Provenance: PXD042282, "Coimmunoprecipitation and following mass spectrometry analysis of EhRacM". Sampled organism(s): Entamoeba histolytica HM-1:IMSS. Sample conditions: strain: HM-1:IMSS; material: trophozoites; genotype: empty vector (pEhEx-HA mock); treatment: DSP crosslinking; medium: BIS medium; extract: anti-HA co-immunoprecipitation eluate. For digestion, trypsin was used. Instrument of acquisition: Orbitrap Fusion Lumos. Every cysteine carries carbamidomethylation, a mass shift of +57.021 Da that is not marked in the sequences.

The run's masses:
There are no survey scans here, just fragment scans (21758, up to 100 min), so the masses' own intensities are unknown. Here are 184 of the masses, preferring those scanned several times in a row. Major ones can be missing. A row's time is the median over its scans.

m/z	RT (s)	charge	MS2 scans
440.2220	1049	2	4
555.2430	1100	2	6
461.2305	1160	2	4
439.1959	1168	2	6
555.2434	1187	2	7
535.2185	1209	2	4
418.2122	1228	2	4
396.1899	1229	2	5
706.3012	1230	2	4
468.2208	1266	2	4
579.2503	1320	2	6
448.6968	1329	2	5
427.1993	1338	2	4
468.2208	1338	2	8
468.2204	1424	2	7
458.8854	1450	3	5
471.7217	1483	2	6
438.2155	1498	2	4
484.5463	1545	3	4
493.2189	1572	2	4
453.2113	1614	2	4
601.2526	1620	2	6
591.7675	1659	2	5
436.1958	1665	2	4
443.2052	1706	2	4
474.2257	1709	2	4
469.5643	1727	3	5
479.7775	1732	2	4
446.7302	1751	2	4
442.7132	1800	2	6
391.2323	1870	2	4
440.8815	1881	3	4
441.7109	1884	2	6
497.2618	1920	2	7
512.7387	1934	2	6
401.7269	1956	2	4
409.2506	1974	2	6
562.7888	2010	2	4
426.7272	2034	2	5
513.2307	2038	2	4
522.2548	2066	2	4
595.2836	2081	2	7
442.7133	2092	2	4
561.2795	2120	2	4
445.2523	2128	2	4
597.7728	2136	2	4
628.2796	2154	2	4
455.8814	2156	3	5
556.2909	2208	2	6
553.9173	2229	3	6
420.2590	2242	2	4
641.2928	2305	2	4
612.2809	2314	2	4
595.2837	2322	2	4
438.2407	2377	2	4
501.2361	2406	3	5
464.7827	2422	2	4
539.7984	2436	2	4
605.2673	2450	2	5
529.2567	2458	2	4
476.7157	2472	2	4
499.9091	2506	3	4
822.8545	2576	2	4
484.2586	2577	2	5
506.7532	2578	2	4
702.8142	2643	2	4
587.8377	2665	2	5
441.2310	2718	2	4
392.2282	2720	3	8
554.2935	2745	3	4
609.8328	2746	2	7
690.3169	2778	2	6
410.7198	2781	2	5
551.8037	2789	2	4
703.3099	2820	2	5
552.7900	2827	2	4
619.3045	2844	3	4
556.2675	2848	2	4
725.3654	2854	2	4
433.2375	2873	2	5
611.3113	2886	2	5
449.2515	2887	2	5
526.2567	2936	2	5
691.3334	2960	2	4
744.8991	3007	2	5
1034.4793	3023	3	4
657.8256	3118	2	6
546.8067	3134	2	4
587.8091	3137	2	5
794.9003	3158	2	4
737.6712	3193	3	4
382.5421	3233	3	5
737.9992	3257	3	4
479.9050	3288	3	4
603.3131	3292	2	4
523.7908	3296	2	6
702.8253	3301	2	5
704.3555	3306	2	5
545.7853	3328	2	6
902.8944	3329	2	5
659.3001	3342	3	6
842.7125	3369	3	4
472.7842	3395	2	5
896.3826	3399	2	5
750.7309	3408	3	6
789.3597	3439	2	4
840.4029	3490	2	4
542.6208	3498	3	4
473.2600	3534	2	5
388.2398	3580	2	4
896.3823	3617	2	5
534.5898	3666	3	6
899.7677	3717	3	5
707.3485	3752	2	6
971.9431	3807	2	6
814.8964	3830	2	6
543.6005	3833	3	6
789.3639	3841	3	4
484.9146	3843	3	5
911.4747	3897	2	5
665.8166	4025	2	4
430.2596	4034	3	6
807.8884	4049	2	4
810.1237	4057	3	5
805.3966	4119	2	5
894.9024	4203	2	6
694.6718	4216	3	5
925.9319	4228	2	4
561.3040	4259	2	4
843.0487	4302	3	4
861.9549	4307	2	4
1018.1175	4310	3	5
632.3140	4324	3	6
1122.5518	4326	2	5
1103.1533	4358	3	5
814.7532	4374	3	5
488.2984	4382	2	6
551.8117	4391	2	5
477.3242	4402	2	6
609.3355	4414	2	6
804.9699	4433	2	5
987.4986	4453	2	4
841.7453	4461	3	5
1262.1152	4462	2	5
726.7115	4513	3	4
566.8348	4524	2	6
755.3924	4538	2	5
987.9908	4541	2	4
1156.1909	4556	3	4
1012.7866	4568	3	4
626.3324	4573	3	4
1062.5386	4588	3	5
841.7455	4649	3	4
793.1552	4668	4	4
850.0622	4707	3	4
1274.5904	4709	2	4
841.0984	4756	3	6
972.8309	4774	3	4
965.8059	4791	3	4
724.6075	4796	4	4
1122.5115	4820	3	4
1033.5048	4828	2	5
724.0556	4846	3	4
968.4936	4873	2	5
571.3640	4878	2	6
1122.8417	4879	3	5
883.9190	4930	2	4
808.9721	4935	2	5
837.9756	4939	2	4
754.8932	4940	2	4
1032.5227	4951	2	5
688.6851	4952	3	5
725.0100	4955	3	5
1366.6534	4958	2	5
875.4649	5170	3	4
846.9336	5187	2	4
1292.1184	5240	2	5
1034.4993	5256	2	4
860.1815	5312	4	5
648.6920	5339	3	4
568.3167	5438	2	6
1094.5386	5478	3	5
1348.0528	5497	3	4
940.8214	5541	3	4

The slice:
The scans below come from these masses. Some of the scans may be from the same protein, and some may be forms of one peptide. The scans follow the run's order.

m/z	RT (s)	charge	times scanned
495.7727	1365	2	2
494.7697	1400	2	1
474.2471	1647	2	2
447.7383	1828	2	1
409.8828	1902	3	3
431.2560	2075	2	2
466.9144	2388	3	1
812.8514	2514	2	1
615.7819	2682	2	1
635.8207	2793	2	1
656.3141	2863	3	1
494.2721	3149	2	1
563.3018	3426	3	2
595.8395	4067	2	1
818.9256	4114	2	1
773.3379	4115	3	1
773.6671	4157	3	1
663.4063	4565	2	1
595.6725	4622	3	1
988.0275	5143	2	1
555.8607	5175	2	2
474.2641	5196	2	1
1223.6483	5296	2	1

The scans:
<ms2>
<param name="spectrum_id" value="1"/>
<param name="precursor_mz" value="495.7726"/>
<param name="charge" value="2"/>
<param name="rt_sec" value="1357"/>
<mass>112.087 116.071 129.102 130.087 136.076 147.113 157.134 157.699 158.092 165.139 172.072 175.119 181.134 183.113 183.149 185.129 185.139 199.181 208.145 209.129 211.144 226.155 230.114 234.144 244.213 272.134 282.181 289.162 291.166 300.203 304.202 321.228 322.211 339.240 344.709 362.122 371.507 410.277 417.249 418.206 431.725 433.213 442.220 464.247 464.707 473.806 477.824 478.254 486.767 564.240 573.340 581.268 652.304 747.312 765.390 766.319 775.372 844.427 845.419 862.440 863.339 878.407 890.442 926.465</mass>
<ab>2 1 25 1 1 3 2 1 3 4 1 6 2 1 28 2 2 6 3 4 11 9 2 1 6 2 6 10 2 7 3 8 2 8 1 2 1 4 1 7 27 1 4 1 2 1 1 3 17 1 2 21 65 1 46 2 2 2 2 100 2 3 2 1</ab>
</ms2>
Best candidate: KPIAYEGGR - almost certain
Marked peaks: 112.087 imm R-17, 136.076 imm Y, 157.134 int IA-28, 158.092 y(1)-17, 175.119 y(1), 183.149 int PI-28, 185.129 int IA, 208.145 b(2)-18, 209.129 b(2)-17, 211.144 int PI, 226.155 b(2), 272.134 y(3)-17, 282.181 int PIA, 289.162 y(3), 321.228 b(3)-18, 322.211 b(3)-17, 339.240 b(3), 410.277 b(4), 418.206 y(4), 431.725 y(8)(2+), 486.767 parent-18(2+), 564.240 y(5)-17, 573.340 b(5), 581.268 y(5), 652.304 y(6), 765.390 y(7), 844.427 y(8)-18, 845.419 y(8)-17, 862.440 y(8)

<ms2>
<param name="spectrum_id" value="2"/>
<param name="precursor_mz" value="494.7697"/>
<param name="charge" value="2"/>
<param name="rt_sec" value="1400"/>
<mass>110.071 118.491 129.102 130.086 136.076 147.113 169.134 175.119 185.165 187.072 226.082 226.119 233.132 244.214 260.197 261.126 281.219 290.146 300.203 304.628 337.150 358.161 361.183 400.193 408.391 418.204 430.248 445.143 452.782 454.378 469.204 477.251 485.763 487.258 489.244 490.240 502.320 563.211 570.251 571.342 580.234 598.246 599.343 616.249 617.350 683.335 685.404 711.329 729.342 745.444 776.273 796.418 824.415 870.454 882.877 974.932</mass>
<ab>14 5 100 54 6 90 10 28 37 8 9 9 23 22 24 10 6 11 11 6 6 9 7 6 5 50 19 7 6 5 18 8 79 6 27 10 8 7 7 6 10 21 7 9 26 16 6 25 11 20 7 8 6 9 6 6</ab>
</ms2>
Best candidate: ENKDEIIK - almost certain
Marked peaks: 129.102 y(1)-18, 130.086 y(1)-17, 147.113 y(1), 226.082 b(2)-18, 260.197 y(2), 358.161 int DEI, 430.248 y(7)(2+), 469.204 b(4)-18, 485.763 parent-18(2+), 502.320 y(4), 598.246 b(5)-18, 599.343 y(5)-18, 617.350 y(5), 711.329 b(6)-18, 729.342 b(6), 745.444 y(6), 824.415 b(7)-18

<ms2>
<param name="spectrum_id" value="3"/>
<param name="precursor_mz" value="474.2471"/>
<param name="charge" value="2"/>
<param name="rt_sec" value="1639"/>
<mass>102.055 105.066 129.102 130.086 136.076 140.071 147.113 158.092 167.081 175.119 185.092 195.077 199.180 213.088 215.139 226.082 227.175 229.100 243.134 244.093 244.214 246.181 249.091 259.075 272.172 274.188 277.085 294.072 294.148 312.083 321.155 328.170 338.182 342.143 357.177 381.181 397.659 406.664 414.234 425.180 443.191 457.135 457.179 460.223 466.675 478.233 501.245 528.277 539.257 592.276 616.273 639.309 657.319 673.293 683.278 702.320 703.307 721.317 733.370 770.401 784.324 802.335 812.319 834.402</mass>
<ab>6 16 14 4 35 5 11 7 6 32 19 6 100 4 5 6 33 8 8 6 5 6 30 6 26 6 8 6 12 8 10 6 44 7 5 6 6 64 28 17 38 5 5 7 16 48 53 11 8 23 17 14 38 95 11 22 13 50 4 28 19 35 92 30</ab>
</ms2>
Best candidate: ILENPSM(ox)K - almost certain
Marked peaks: 102.055 imm E, 129.102 y(1)-18, 130.086 y(1)-17, 147.113 y(1), 199.180 a(2), 227.175 b(2), 294.148 y(2), 357.177 int LEN, 381.181 y(3), 414.234 y(4)-64, 460.223 y(4)-18, 478.233 y(4), 528.277 y(5)-64, 592.276 y(5), 657.319 y(6)-64, 703.307 y(6)-18, 721.317 y(6), 770.401 y(7)-64, 834.402 y(7)
Further peaks fit a co-eluting peptide: M(ox)EGDYYR, charge 2, m/z 475.19; its peaks: 175.119 y(1), 277.085 b(2), 338.182 y(2), 501.245 y(3), 616.273 y(4), 673.293 y(5), 802.335 y(6)

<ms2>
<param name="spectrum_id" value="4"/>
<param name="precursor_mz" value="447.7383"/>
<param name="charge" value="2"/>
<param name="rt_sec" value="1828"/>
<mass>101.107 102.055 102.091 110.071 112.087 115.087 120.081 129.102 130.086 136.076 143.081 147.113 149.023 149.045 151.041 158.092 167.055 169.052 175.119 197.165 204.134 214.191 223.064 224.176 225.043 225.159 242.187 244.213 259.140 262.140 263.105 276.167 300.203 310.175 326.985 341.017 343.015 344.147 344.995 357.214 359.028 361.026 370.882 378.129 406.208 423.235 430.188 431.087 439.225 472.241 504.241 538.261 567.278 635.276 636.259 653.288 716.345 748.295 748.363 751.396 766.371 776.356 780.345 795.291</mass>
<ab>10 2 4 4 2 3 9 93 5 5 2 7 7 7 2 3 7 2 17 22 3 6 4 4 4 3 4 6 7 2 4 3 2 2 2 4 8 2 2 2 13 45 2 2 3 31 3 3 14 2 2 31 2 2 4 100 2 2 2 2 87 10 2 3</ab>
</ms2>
Best candidate: KIDDFTR - almost certain
Marked peaks: 101.107 a(1), 112.087 imm R-17, 120.081 imm F, 158.092 y(1)-17, 175.119 y(1), 214.191 a(2), 224.176 b(2)-18, 225.159 b(2)-17, 242.187 b(2), 259.140 y(2)-17, 263.105 int DF, 276.167 y(2), 344.147 int IDD, 357.214 b(3), 378.129 int DDF, 406.208 y(3)-17, 423.235 y(3), 439.225 parent-17(2+), 472.241 b(4), 538.261 y(4), 635.276 y(5)-18, 636.259 y(5)-17, 653.288 y(5), 748.363 y(6)-18, 766.371 y(6)

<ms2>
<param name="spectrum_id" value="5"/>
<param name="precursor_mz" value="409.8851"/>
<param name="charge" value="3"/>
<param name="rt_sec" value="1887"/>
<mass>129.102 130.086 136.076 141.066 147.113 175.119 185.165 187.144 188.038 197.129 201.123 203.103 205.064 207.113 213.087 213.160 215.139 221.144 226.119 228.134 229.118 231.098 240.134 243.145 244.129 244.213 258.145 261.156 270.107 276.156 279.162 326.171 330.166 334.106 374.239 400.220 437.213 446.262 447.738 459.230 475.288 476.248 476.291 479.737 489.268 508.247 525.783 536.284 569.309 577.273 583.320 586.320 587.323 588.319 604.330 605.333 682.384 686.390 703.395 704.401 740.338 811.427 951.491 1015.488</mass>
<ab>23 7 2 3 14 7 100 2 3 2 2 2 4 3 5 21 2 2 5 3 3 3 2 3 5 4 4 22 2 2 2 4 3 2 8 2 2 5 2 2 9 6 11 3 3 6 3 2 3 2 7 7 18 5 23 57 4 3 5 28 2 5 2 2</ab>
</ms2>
Best candidate: LVGM(ox)EVHAVEK - almost certain
Marked peaks: 129.102 y(1)-18, 130.086 y(1)-17, 147.113 y(1), 185.165 a(2), 213.160 b(2), 258.145 y(2)-18, 276.156 y(2), 334.106 int GM(ox)E, 437.213 int EVHA, 446.262 y(4), 447.738 y(8)-64(2+), 476.248 y(9)-64(2+), 479.737 y(8)(2+), 508.247 y(9)(2+), 583.320 y(5), 682.384 y(6), 811.427 y(7), 951.491 y(9)-64, 1015.488 y(9)

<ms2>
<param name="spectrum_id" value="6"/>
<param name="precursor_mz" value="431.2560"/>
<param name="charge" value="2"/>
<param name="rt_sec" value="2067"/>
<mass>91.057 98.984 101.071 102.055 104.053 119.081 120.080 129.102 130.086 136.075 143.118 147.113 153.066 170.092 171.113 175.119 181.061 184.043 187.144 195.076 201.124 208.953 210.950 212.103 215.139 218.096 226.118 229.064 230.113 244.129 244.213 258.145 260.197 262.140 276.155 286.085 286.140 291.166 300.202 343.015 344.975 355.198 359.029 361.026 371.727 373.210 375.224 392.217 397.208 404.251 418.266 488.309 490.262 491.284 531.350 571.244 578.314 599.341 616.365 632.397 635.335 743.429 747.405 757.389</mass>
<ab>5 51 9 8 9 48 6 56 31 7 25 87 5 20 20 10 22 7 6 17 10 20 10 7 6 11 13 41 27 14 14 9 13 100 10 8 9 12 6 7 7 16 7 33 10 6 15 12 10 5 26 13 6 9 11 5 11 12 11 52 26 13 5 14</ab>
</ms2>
Best candidate: TQTISALK - almost certain
Marked peaks: 101.071 imm Q, 129.102 y(1)-18, 130.086 y(1)-17, 147.113 y(1), 201.124 y(4)-17(2+), 212.103 b(2)-18, 230.113 b(2), 260.197 y(2), 371.727 y(7)-18(2+), 373.210 int TISA, 418.266 y(4), 531.350 y(5), 632.397 y(6), 743.429 y(7)-17
Further peaks fit a co-eluting peptide: NMQLVEK, charge 2, m/z 431.23; its peaks: 276.155 y(2), 375.224 y(3), 488.309 y(4), 616.365 y(5), 747.405 y(6)

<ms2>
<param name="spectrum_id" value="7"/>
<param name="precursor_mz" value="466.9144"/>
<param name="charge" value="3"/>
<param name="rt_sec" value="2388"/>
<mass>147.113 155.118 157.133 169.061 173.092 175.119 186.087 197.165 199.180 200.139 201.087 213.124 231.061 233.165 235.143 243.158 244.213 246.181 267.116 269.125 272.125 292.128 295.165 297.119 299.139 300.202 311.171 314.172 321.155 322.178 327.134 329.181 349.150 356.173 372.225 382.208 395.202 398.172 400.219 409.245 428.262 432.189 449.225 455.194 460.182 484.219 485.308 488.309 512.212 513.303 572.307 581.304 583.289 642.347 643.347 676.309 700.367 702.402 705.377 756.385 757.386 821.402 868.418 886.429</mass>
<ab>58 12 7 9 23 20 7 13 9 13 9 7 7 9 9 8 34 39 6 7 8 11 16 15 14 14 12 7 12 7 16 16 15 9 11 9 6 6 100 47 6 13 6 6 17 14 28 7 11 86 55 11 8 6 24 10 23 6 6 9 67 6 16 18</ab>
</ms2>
Best candidate: KAEAIEGGAYYVK - almost certain
Marked peaks: 147.113 y(1), 173.092 int AE-28, 186.087 int GGA, 200.139 b(2), 201.087 int AE, 246.181 y(2), 272.125 int AEA, 292.128 int GAY, 299.139 int YY-28, 311.171 b(3)-18, 314.172 int EAI, 322.178 y(5)(2+), 327.134 int YY, 329.181 b(3), 349.150 int GGAY, 372.225 a(4), 382.208 b(4)-18, 398.172 int AYY, 400.219 b(4), 409.245 y(3), 455.194 int GAYY, 485.308 a(5), 513.303 b(5), 572.307 y(4), 642.347 b(6), 643.347 y(5), 700.367 y(6), 756.385 b(8), 757.386 y(7), 868.418 y(8)-18, 886.429 y(8)

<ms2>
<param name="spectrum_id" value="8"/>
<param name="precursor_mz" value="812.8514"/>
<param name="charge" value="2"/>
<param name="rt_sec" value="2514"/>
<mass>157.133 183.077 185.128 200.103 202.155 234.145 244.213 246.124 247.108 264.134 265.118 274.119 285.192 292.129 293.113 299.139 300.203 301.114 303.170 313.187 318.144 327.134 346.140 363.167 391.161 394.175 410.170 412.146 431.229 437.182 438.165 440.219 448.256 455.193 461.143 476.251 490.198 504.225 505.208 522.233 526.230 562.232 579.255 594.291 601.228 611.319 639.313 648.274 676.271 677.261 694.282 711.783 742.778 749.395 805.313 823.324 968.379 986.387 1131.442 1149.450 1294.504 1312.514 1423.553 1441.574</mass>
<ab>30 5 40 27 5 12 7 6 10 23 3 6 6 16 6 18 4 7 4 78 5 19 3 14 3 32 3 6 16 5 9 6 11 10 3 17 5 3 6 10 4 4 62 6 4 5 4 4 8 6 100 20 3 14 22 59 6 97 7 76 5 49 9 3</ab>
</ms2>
Best candidate: LAQYYYEN(deam)GQCSK - almost certain
Marked peaks: 157.133 a(2), 185.128 b(2), 200.103 int AQ, 234.145 y(2), 264.134 int QY-28, 265.118 int YE-28, 285.192 a(3), 292.129 int QY, 293.113 int YE, 299.139 int YY-28, 301.114 int N(deam)GQ, 313.187 b(3), 327.134 int YY, 363.167 int AQY, 394.175 y(3), 448.256 a(4), 455.193 int QYY, 461.143 int N(deam)GQC, 476.251 b(4), 490.198 int YYY, 504.225 y(4)-18, 505.208 y(4)-17, 522.233 y(4), 526.230 int AQYY, 562.232 y(5)-17, 579.255 y(5), 611.319 a(5), 639.313 b(5), 676.271 y(6)-18, 677.261 y(6)-17, 694.282 y(6), 711.783 y(11)-18(2+), 805.313 y(7)-18, 823.324 y(7), 968.379 y(8)-18, 986.387 y(8), 1131.442 y(9)-18, 1149.450 y(9), 1294.504 y(10)-18, 1312.514 y(10), 1423.553 y(11)-17

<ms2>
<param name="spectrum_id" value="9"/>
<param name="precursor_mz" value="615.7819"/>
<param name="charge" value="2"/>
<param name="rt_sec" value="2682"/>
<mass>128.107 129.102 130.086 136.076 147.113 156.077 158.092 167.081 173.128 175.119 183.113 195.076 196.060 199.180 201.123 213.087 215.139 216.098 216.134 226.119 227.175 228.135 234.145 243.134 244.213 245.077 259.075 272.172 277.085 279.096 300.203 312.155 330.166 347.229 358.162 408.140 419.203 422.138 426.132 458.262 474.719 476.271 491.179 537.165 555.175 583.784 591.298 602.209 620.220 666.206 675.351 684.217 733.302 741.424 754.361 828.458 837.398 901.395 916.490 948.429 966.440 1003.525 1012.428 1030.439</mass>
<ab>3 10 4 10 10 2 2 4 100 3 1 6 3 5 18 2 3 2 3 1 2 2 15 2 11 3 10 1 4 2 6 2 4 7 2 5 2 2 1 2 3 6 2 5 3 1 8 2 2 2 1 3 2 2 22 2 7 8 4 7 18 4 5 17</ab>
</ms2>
Best candidate: SIEM(ox)YDEISK - almost certain
Marked peaks: 129.102 y(1)-18, 130.086 y(1)-17, 136.076 imm Y, 147.113 y(1), 173.128 a(2), 183.113 b(2)-18, 201.123 b(2), 215.139 int IE-28, 216.134 y(2)-18, 234.145 y(2), 243.134 int IE, 245.077 int DE, 259.075 int EM(ox)-18, 277.085 int EM(ox), 279.096 int YD, 312.155 b(3)-18, 330.166 b(3), 347.229 y(3), 358.162 int DEI, 408.140 int YDE, 426.132 int M(ox)YD, 458.262 y(4)-18, 476.271 y(4), 555.175 int EM(ox)YD, 583.784 parent-64(2+), 591.298 y(5), 754.361 y(6), 837.398 y(7)-64, 901.395 y(7), 966.440 y(8)-64, 1012.428 y(8)-18, 1030.439 y(8)

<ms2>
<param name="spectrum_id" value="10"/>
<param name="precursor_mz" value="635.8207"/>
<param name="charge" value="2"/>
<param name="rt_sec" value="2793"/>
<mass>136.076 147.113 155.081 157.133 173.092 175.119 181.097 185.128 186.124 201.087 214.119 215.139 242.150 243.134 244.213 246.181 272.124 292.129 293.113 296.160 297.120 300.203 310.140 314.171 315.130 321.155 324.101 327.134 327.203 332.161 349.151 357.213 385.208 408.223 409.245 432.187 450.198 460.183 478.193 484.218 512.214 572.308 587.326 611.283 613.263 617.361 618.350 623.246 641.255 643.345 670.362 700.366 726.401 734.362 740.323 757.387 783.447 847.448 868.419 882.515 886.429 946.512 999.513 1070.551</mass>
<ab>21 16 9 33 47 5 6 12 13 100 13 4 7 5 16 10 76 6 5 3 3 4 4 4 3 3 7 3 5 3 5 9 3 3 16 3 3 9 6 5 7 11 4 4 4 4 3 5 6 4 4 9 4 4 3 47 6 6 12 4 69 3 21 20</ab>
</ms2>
Compared with scan 7, the neutral mass is about 128.09 Da lighter. Shared peaks include that scan's y(1), y(2), y(3), y(4), y(5), y(6), y(7) and y(8). Shifted by that mass: that scan's b(3) to 201.087 (b(2) here), b(4) to 272.124 (b(3) here), b(5) to 385.208 (b(4) here).
Best candidate: AEAIEGGAYYVK - almost certain
Marked peaks: 136.076 imm Y, 147.113 y(1), 157.133 int AI-28, 173.092 a(2), 185.128 int AI, 201.087 b(2), 215.139 int IE-28, 243.134 int IE, 246.181 y(2), 272.124 b(3), 292.129 int GAY, 296.160 int EAI-18, 314.171 int EAI, 315.130 int EGGA, 327.134 int YY, 349.151 int GGAY, 357.213 a(4), 385.208 b(4), 409.245 y(3), 572.308 y(4), 643.345 y(5), 700.366 y(6), 757.387 y(7), 868.419 y(8)-18, 886.429 y(8), 999.513 y(9), 1070.551 y(10)

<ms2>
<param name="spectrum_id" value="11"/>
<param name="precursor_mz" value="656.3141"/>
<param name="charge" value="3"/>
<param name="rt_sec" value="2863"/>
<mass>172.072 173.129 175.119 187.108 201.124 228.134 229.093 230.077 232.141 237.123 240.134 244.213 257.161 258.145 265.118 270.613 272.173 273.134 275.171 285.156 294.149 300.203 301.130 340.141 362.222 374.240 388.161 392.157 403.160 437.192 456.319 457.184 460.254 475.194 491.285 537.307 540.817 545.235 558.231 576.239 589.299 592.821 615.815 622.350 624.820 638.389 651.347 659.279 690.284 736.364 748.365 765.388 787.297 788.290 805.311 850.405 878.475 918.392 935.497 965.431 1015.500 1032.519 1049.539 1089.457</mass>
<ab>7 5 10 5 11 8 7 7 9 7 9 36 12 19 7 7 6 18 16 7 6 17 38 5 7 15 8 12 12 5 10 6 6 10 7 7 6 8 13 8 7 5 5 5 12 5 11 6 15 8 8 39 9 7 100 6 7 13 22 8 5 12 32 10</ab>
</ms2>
Best candidate: HYSSTNDINGLNNYVQK - almost certain
Marked peaks: 172.072 int NG, 228.134 int IN, 229.093 b(4)-18(2+), 230.077 int ND, 257.161 y(2)-18, 258.145 y(2)-17, 273.134 a(2), 275.171 y(2), 285.156 int ING, 301.130 b(2), 374.240 y(3), 388.161 b(3), 392.157 int NNY, 403.160 b(7)(2+), 457.184 b(4)-18, 475.194 b(4), 537.307 y(4), 545.235 b(10)(2+), 558.231 b(5)-18, 576.239 b(5), 651.347 y(5), 690.284 b(6), 748.365 y(6)-17, 765.388 y(6), 787.297 b(7)-18, 788.290 b(7)-17, 805.311 b(7), 878.475 y(7), 918.392 b(8), 935.497 y(8), 1032.519 y(9)-17, 1049.539 y(9), 1089.457 b(10)

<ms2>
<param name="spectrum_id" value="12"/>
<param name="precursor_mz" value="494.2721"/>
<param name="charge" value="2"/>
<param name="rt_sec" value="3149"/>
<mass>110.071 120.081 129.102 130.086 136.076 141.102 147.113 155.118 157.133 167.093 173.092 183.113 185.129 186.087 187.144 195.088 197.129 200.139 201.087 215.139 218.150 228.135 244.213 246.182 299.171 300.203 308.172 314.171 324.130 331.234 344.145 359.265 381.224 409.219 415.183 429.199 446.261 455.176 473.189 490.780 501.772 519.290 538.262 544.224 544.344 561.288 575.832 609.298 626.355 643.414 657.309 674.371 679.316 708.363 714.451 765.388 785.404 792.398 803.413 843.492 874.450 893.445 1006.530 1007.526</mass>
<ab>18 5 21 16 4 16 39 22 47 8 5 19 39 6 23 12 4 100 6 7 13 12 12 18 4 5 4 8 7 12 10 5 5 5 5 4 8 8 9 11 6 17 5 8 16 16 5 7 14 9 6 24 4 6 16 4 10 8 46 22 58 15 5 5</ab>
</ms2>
Best candidate: IAELDDLAK - almost certain
Marked peaks: 129.102 y(1)-18, 130.086 y(1)-17, 147.113 y(1), 157.133 a(2), 185.129 b(2), 200.139 y(2)-18, 218.150 y(2), 314.171 b(3), 331.234 y(3), 344.145 int LDD, 415.183 int DDLA, 429.199 int AELD, 446.261 y(4), 473.189 int ELDD, 561.288 y(5), 657.309 b(6), 674.371 y(6), 785.404 y(7)-18, 803.413 y(7), 874.450 y(8)
Further peaks fit a co-eluting peptide: NITLGHEAVGQIVK, charge 3, m/z 493.62; its peaks: 228.135 b(2), 246.182 y(2), 359.265 y(3), 544.344 y(5), 643.414 y(6), 714.451 y(7), 765.388 b(7), 843.492 y(8)

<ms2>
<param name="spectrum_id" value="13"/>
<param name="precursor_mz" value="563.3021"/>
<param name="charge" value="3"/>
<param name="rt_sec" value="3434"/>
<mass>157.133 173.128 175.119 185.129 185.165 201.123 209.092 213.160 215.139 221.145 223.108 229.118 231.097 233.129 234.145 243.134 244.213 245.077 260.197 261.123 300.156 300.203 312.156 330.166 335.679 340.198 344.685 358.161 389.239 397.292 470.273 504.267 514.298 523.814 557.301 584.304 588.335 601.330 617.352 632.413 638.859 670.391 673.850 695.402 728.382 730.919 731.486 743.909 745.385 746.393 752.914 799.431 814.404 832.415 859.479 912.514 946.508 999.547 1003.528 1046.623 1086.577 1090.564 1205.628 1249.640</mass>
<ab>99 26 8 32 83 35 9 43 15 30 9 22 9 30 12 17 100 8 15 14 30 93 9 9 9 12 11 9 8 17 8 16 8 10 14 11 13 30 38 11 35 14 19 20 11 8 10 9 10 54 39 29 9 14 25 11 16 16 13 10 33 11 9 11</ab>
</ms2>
Best candidate: VLEPYSSIELSHVSK - almost certain
Marked peaks: 185.165 a(2), 213.160 b(2), 234.145 y(2), 312.156 int SIE-18, 330.166 int SIE, 470.273 y(4), 557.301 y(5), 584.304 b(5)-18, 670.391 y(6), 673.850 y(12)(2+), 799.431 y(7), 912.514 y(8), 999.547 y(9), 1086.577 y(10), 1249.640 y(11)

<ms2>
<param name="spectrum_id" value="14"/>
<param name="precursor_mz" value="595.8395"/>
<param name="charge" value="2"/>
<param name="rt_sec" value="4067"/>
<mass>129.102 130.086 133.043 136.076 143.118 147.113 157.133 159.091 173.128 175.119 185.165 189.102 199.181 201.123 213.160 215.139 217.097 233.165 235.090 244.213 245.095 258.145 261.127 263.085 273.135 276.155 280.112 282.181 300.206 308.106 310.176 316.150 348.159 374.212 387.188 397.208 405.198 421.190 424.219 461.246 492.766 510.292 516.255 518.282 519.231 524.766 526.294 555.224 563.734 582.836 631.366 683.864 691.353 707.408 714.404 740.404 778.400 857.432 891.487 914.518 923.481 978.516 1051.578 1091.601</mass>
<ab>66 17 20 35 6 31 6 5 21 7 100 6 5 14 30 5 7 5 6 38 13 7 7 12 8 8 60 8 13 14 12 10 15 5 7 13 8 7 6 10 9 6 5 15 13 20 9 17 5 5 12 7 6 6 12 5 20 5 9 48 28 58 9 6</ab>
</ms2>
Best candidate: VISIM(ox)ILEEK - almost certain
Marked peaks: 129.102 y(1)-18, 130.086 y(1)-17, 147.113 y(1), 185.165 a(2), 213.160 b(2), 258.145 y(2)-18, 276.155 y(2), 282.181 b(3)-18, 348.159 int SIM(ox), 374.212 int IM(ox)I, 387.188 y(3)-18, 405.198 y(3), 461.246 int ISIM(ox), 518.282 y(4), 631.366 y(5), 714.404 y(6)-64, 778.400 y(6), 891.487 y(7), 914.518 y(8)-64, 978.516 y(8), 1091.601 y(9)
Further peaks fit a co-eluting peptide: CFLSDLKGENIISYK, charge 3, m/z 596.31; its peaks: 308.106 b(2), 310.176 y(2), 397.208 y(3), 421.190 b(3), 510.292 y(4), 923.481 y(8), 1051.578 y(9)

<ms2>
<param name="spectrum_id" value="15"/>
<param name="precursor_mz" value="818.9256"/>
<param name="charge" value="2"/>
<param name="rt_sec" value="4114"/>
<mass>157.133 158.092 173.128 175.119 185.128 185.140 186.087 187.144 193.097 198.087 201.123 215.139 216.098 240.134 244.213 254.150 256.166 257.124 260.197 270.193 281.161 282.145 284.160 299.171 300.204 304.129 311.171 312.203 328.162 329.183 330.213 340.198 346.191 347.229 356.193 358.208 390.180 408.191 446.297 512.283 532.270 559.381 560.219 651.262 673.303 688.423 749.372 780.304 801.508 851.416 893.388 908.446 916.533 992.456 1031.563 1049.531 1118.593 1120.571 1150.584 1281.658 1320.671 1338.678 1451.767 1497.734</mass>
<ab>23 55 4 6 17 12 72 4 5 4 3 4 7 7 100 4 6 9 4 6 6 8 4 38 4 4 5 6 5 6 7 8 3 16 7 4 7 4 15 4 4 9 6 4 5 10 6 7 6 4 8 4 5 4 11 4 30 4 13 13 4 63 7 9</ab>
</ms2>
Best candidate: NAIGYSDDIEIVSIK - almost certain
Marked peaks: 157.133 int AI-28, 158.092 a(2), 173.128 int SI-28, 185.128 int AI, 186.087 b(2), 201.123 int SI, 260.197 y(2), 281.161 b(3)-18, 282.145 b(3)-17, 299.171 b(3), 347.229 y(3), 356.193 b(4), 446.297 y(4), 559.381 y(5), 688.423 y(6), 801.508 y(7), 916.533 y(8), 1031.563 y(9), 1118.593 y(10), 1281.658 y(11), 1320.671 y(12)-18, 1338.678 y(12), 1451.767 y(13)

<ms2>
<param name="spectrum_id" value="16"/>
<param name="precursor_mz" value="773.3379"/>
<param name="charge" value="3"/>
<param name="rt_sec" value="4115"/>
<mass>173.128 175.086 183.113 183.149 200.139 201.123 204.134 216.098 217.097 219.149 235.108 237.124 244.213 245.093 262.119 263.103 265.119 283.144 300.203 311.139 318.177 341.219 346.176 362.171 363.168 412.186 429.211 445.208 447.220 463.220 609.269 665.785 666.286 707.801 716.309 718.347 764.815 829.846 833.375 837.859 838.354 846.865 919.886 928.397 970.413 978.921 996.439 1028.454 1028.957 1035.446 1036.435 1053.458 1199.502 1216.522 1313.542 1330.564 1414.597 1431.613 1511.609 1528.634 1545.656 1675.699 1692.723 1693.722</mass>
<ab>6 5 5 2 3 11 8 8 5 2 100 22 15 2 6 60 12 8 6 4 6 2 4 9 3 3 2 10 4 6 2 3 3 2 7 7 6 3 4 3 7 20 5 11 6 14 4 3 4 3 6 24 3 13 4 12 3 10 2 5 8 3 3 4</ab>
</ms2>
Best candidate: DFVTYFNTNYGYDRDENGK - almost certain
Marked peaks: 173.128 int VT-28, 183.113 int VT-18, 201.123 int VT, 204.134 y(2), 216.098 int NT, 235.108 a(2), 237.124 int TY-28, 245.093 b(2)-18, 262.119 int FN, 263.103 b(2), 265.119 int TY, 283.144 int YF-28, 311.139 int YF, 318.177 y(3), 362.171 b(3), 363.168 int FNT, 412.186 int TYF, 429.211 y(4)-18, 445.208 b(4)-18, 447.220 y(4), 463.220 b(4), 665.785 y(11)(2+), 666.286 y(11)(2+) M+1, 707.801 y(12)-17(2+), 716.309 y(12)(2+), 718.347 y(6), 764.815 y(13)-17(2+), 833.375 y(7), 837.859 y(14)-18(2+), 838.354 y(14)-17(2+), 846.865 y(14)(2+), 919.886 y(15)-17(2+), 928.397 y(15)(2+), 978.921 y(16)(2+), 996.439 y(8), 1028.454 y(17)(2+), 1028.957 y(17)(2+) M+1, 1035.446 y(9)-18, 1036.435 y(9)-17, 1053.458 y(9), 1199.502 y(10)-17, 1216.522 y(10), 1313.542 y(11)-17, 1330.564 y(11), 1414.597 y(12)-17, 1431.613 y(12), 1528.634 y(13)-17, 1545.656 y(13), 1675.699 y(14)-17, 1692.723 y(14), 1693.722 y(14) M+1

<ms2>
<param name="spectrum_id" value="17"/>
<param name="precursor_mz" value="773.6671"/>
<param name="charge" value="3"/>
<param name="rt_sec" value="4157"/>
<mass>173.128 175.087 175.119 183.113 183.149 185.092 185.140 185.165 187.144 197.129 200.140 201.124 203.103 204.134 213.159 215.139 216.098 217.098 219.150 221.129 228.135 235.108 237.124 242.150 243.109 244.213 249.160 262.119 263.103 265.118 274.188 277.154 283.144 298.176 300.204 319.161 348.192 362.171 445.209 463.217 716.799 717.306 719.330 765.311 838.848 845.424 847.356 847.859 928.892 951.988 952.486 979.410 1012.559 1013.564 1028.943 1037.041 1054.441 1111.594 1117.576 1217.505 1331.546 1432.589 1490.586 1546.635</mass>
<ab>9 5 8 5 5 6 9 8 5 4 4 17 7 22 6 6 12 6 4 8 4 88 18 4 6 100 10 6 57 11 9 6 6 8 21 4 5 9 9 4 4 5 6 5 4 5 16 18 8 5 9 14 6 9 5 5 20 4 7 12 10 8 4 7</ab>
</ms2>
Relative to scan 16, this peptide measures about 0.99 Da heavier. Shared peaks include scan 16's b(2), b(3), b(4) and y(2). Moved by the same mass: scan 16's y(3) to 319.161, y(6) to 719.330, y(9) to 1054.441, y(10) to 1217.505, y(11) to 1331.546.
Best candidate: DFVTYFNTNYGYDRDEN(deam)GK - almost certain
Marked peaks: 173.128 int VT-28, 183.113 int VT-18, 201.124 int VT, 204.134 y(2), 216.098 int NT, 235.108 a(2), 237.124 int TY-28, 262.119 int FN, 263.103 b(2), 265.118 int TY, 319.161 y(3), 348.192 int FVT, 362.171 b(3), 445.209 b(4)-18, 463.217 b(4), 716.799 y(12)(2+), 717.306 y(12)(2+) M+1, 719.330 y(6), 765.311 y(13)-17(2+), 838.848 y(14)-17(2+), 847.356 y(14)(2+), 847.859 y(14)(2+) M+1, 928.892 y(15)(2+), 979.410 y(16)(2+), 1028.943 y(17)(2+), 1054.441 y(9), 1217.505 y(10), 1331.546 y(11), 1432.589 y(12), 1546.635 y(13)

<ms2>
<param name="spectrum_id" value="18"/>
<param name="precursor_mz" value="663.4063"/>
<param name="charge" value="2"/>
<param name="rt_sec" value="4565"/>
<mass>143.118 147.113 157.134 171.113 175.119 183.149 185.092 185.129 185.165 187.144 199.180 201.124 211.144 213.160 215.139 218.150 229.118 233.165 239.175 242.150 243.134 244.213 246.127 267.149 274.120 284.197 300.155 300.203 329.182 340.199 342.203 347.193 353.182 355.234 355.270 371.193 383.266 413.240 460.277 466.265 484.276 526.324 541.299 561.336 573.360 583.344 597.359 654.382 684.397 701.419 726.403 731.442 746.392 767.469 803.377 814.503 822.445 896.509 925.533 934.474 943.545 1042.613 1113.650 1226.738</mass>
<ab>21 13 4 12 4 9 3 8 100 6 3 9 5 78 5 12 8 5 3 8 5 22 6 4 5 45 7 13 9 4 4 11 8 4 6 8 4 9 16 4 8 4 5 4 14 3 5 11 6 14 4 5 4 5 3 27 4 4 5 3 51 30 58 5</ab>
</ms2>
Best candidate: VLAVELQLLEAK - almost certain
Marked peaks: 143.118 int AV-28, 147.113 y(1), 157.134 int LA-28, 171.113 int AV, 185.129 int LA, 185.165 a(2), 201.124 y(2)-17, 213.160 b(2), 215.139 int EL-28, 218.150 y(2), 229.118 int VE, 242.150 int LQ, 243.134 int EL, 284.197 b(3), 300.155 int AVE, 329.182 y(3)-18, 342.203 int VEL, 347.193 y(3), 353.182 int ELQ-18, 355.234 int LQL, 355.270 a(4), 371.193 int ELQ, 383.266 b(4), 413.240 int LAVE, 460.277 y(4), 484.276 int ELQL, 573.360 y(5), 684.397 y(6)-17, 701.419 y(6), 814.503 y(7), 925.533 y(8)-18, 943.545 y(8), 1042.613 y(9), 1113.650 y(10), 1226.738 y(11)

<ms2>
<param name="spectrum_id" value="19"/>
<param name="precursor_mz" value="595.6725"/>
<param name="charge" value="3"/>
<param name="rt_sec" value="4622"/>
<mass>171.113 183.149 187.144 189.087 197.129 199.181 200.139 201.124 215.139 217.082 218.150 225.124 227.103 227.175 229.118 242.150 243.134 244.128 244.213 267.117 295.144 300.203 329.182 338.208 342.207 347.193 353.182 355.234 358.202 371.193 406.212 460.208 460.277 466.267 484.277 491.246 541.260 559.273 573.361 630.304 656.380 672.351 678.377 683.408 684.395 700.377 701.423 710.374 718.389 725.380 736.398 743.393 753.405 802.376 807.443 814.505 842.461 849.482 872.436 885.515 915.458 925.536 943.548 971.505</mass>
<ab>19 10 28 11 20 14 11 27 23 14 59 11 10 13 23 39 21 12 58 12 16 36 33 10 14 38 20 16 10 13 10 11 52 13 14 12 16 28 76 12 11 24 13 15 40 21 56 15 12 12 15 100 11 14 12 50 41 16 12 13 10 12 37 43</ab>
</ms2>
Relative to scan 18, the neutral mass is about 459.20 Da heavier. The peaks in common include that scan's y(2), y(3), y(4), y(5), y(6), y(7) and y(8). Moved by the same mass: that scan's b(2) to 672.351 (b(6) here), b(3) to 743.393 (b(7) here), b(4) to 842.461 (b(8) here).
Best candidate: TDDKVLAVELQLLEAK - almost certain
Marked peaks: 171.113 int AV, 189.087 a(2), 199.181 int LL-28, 200.139 y(2)-18, 201.124 y(2)-17, 215.139 int EL-28, 217.082 b(2), 218.150 y(2), 225.124 int EL-18, 227.175 int LL, 229.118 int VE, 242.150 int LQ, 243.134 int EL, 244.128 int DK, 329.182 y(3)-18, 342.207 y(6)-18(2+), 347.193 y(3), 353.182 int ELQ-18, 355.234 int LQL, 371.193 int ELQ, 460.208 b(4), 460.277 y(4), 484.277 int ELQL, 541.260 b(5)-18, 559.273 b(5), 573.361 y(5), 672.351 b(6), 683.408 y(6)-18, 684.395 y(6)-17, 701.423 y(6), 725.380 b(7)-18, 743.393 b(7), 814.505 y(7), 842.461 b(8), 925.536 y(8)-18, 943.548 y(8), 971.505 b(9)

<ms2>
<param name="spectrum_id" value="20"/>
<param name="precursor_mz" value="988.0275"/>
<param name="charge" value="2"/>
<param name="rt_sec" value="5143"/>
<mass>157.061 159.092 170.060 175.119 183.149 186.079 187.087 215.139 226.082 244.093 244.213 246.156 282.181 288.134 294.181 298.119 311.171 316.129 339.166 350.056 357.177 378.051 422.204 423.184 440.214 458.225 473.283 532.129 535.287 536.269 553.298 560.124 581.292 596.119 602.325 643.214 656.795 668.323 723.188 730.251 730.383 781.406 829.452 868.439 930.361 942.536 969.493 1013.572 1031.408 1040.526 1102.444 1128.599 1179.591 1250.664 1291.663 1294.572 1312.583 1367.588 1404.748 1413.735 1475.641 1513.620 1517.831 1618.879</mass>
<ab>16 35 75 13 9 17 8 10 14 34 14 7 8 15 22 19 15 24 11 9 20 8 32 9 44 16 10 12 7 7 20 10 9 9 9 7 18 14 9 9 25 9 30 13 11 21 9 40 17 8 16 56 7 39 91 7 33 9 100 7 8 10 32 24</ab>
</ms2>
Best candidate: ENLTILYDALVQENIAR - almost certain
Marked peaks: 175.119 y(1), 215.139 int LT, 226.082 b(2)-18, 244.093 b(2), 246.156 y(2), 339.166 b(3)-18, 357.177 b(3), 440.214 b(4)-18, 458.225 b(4), 473.283 y(4), 553.298 b(5)-18, 602.325 y(5), 730.383 y(6), 829.452 y(7), 942.536 y(8), 1013.572 y(9), 1128.599 y(10), 1291.663 y(11), 1404.748 y(12), 1517.831 y(13), 1618.879 y(14)

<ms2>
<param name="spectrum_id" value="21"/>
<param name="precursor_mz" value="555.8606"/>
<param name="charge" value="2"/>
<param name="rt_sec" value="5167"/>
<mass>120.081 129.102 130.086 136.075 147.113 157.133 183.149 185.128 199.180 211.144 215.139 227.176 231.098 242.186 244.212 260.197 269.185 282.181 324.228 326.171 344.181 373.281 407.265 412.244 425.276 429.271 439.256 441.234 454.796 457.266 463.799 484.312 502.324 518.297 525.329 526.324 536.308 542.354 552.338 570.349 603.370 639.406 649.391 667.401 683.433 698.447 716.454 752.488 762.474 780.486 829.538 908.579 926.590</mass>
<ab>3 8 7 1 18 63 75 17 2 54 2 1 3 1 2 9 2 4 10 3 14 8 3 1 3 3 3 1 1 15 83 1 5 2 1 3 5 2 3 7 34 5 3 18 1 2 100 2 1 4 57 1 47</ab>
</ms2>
Best candidate: ALPLITELLK - almost certain
Marked peaks: 129.102 y(1)-18, 130.086 y(1)-17, 147.113 y(1), 157.133 a(2), 183.149 int LP-28, 185.128 b(2), 199.180 int LI-28, 211.144 int LP, 215.139 int IT, 227.176 int LI, 231.098 int TE, 242.186 y(2)-18, 260.197 y(2), 282.181 b(3), 324.228 int LPL, 326.171 int ITE-18, 344.181 int ITE, 373.281 y(3), 425.276 int PLIT, 454.796 y(8)-18(2+), 457.266 int LITE, 463.799 y(8)(2+), 484.312 y(4)-18, 502.324 y(4), 603.370 y(5), 667.401 int PLITEL, 698.447 y(6)-18, 716.454 y(6), 829.538 y(7), 908.579 y(8)-18, 926.590 y(8)

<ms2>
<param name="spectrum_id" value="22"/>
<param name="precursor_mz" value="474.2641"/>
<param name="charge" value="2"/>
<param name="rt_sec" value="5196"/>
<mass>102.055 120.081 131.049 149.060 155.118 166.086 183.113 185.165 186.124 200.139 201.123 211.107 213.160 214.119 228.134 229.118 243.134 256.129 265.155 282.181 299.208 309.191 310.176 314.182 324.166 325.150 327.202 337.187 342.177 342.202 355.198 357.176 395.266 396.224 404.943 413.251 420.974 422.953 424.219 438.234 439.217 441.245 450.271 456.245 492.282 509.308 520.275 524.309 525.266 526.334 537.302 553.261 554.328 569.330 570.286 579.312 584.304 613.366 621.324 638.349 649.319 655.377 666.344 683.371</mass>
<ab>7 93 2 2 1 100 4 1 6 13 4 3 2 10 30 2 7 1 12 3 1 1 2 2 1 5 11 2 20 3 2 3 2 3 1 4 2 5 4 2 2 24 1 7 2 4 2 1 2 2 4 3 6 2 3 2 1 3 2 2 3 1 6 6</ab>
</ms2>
Best candidate: NLNVLEVF - almost certain
Marked peaks: 102.055 imm E, 120.081 imm F, 166.086 y(1), 185.165 int VL-28, 186.124 int NV-28, 200.139 a(2), 201.123 int EV-28, 211.107 b(2)-17, 213.160 int VL, 214.119 int NV, 228.134 b(2), 229.118 int EV, 243.134 int LE, 265.155 y(2), 314.182 a(3), 324.166 b(3)-18, 325.150 b(3)-17, 327.202 int LNV, 342.177 b(3), 342.202 int VLE, 413.251 a(4), 424.219 b(4)-17, 441.245 b(4), 456.245 int NVLE, 526.334 a(5), 537.302 b(5)-17, 554.328 b(5), 655.377 a(6), 666.344 b(6)-17, 683.371 b(6)

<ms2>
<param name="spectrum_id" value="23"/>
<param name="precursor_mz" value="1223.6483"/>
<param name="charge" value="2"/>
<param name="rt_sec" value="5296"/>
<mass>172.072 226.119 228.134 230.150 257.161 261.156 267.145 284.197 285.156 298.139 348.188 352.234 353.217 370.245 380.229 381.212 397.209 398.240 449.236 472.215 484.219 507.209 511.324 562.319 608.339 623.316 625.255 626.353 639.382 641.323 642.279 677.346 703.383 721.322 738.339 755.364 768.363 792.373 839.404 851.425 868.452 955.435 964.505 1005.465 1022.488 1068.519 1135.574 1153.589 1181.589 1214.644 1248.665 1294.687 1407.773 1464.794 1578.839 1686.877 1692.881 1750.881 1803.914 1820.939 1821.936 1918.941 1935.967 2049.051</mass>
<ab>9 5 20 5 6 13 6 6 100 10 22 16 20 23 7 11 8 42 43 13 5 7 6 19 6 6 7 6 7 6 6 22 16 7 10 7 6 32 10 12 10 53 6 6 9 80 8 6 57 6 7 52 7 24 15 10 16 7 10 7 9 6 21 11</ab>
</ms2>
Best candidate: INGIIDQNNGILILYDDITSNK - almost certain
Marked peaks: 172.072 int NG, 228.134 b(2), 257.161 a(3), 261.156 y(2), 267.145 b(3)-18, 284.197 int GII, 285.156 b(3), 348.188 y(3), 370.245 a(4), 380.229 b(4)-18, 381.212 b(4)-17, 398.240 b(4), 449.236 y(4), 507.209 int LYDD, 511.324 b(5), 562.319 y(5), 608.339 b(6)-18, 626.353 b(6), 677.346 y(6), 792.373 y(7), 851.425 b(8)-17, 868.452 b(8), 955.435 y(8), 1022.488 b(10)-17, 1068.519 y(9), 1135.574 b(11)-17, 1214.644 parent-18(2+), 1248.665 b(12)-17, 1294.687 y(11), 1407.773 y(12), 1464.794 y(13), 1578.839 y(14), 1692.881 y(15), 1803.914 y(16)-17, 1820.939 y(16), 1821.936 y(16) M+1, 1918.941 y(17)-17, 1935.967 y(17), 2049.051 y(18)
Further peaks fit a co-eluting peptide: VPAEWANAPLETVTKIEAPEFVTDVLM(ox)PQLAM(ox)K, charge 3, m/z 1224.30; its peaks: 397.209 b(4), 703.383 y(6), 768.363 b(7), 839.404 b(8), 1750.881 y(15)

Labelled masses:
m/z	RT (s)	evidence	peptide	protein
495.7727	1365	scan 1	KPIAYEGGR	protein disulfide-isomerase (C4MB38)
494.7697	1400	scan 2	ENKDEIIK	protein disulfide-isomerase (C4MB38)
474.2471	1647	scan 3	ILENPSM(ox)K	protein disulfide-isomerase (C4MB38)
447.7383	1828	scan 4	KIDDFTR	protein disulfide-isomerase (C4MB38)
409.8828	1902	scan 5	LVGM(ox)EVHAVEK	Proteasome regulatory subunit, putative (C4LV41)
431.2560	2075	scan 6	TQTISALK	Proteasome regulatory subunit, putative (C4LV41)
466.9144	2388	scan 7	KAEAIEGGAYYVK	protein disulfide-isomerase (C4MB38)
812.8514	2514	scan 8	LAQYYYEN(deam)GQCSK	Proteasome regulatory subunit, putative (C4LV41)
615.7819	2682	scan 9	SIEM(ox)YDEISK	Proteasome regulatory subunit, putative (C4LV41)
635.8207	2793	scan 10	AEAIEGGAYYVK	protein disulfide-isomerase (C4MB38)
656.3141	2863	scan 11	HYSSTNDINGLNNYVQK	Proteasome regulatory subunit, putative (C4LV41)
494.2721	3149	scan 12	IAELDDLAK	protein disulfide-isomerase (C4MB38)
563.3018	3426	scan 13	VLEPYSSIELSHVSK	Proteasome regulatory subunit, putative (C4LV41)
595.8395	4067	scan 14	VISIM(ox)ILEEK	Proteasome regulatory subunit, putative (C4LV41)
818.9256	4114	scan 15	NAIGYSDDIEIVSIK	Proteasome regulatory subunit, putative (C4LV41)
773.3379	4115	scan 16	DFVTYFNTNYGYDRDENGK	protein disulfide-isomerase (C4MB38)
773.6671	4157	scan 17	DFVTYFNTNYGYDRDEN(deam)GK	protein disulfide-isomerase (C4MB38)
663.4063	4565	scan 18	VLAVELQLLEAK	Proteasome regulatory subunit, putative (C4LV41)
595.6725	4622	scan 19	TDDKVLAVELQLLEAK	Proteasome regulatory subunit, putative (C4LV41)
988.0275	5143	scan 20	ENLTILYDALVQENIAR	Proteasome regulatory subunit, putative (C4LV41)
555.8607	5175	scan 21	ALPLITELLK	Proteasome regulatory subunit, putative (C4LV41)
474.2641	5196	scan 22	NLNVLEVF	protein disulfide-isomerase (C4MB38)
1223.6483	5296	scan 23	INGIIDQNNGILILYDDITSNK	Proteasome regulatory subunit, putative (C4LV41)

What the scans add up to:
- Scans 1, 2, 3, 4, 7, 10, 12, 16, 17 and 22: 9 peptides of protein disulfide-isomerase (EHI_071590, C4MB38). These scans cover residues 249-257, 261-279, 287-295, 301-321, 344-351 and 354-368 of its 368 residues.
- Scans 5, 6, 8, 9, 11, 13, 14, 15, 18, 19, 20, 21 and 23: 13 peptides of Proteasome regulatory subunit, putative (EHI_182600, C4LV41). These scans cover residues 10-26, 86-108, 113-128, 198-205, 228-242, 252-261 and 275-349 of its 385 residues.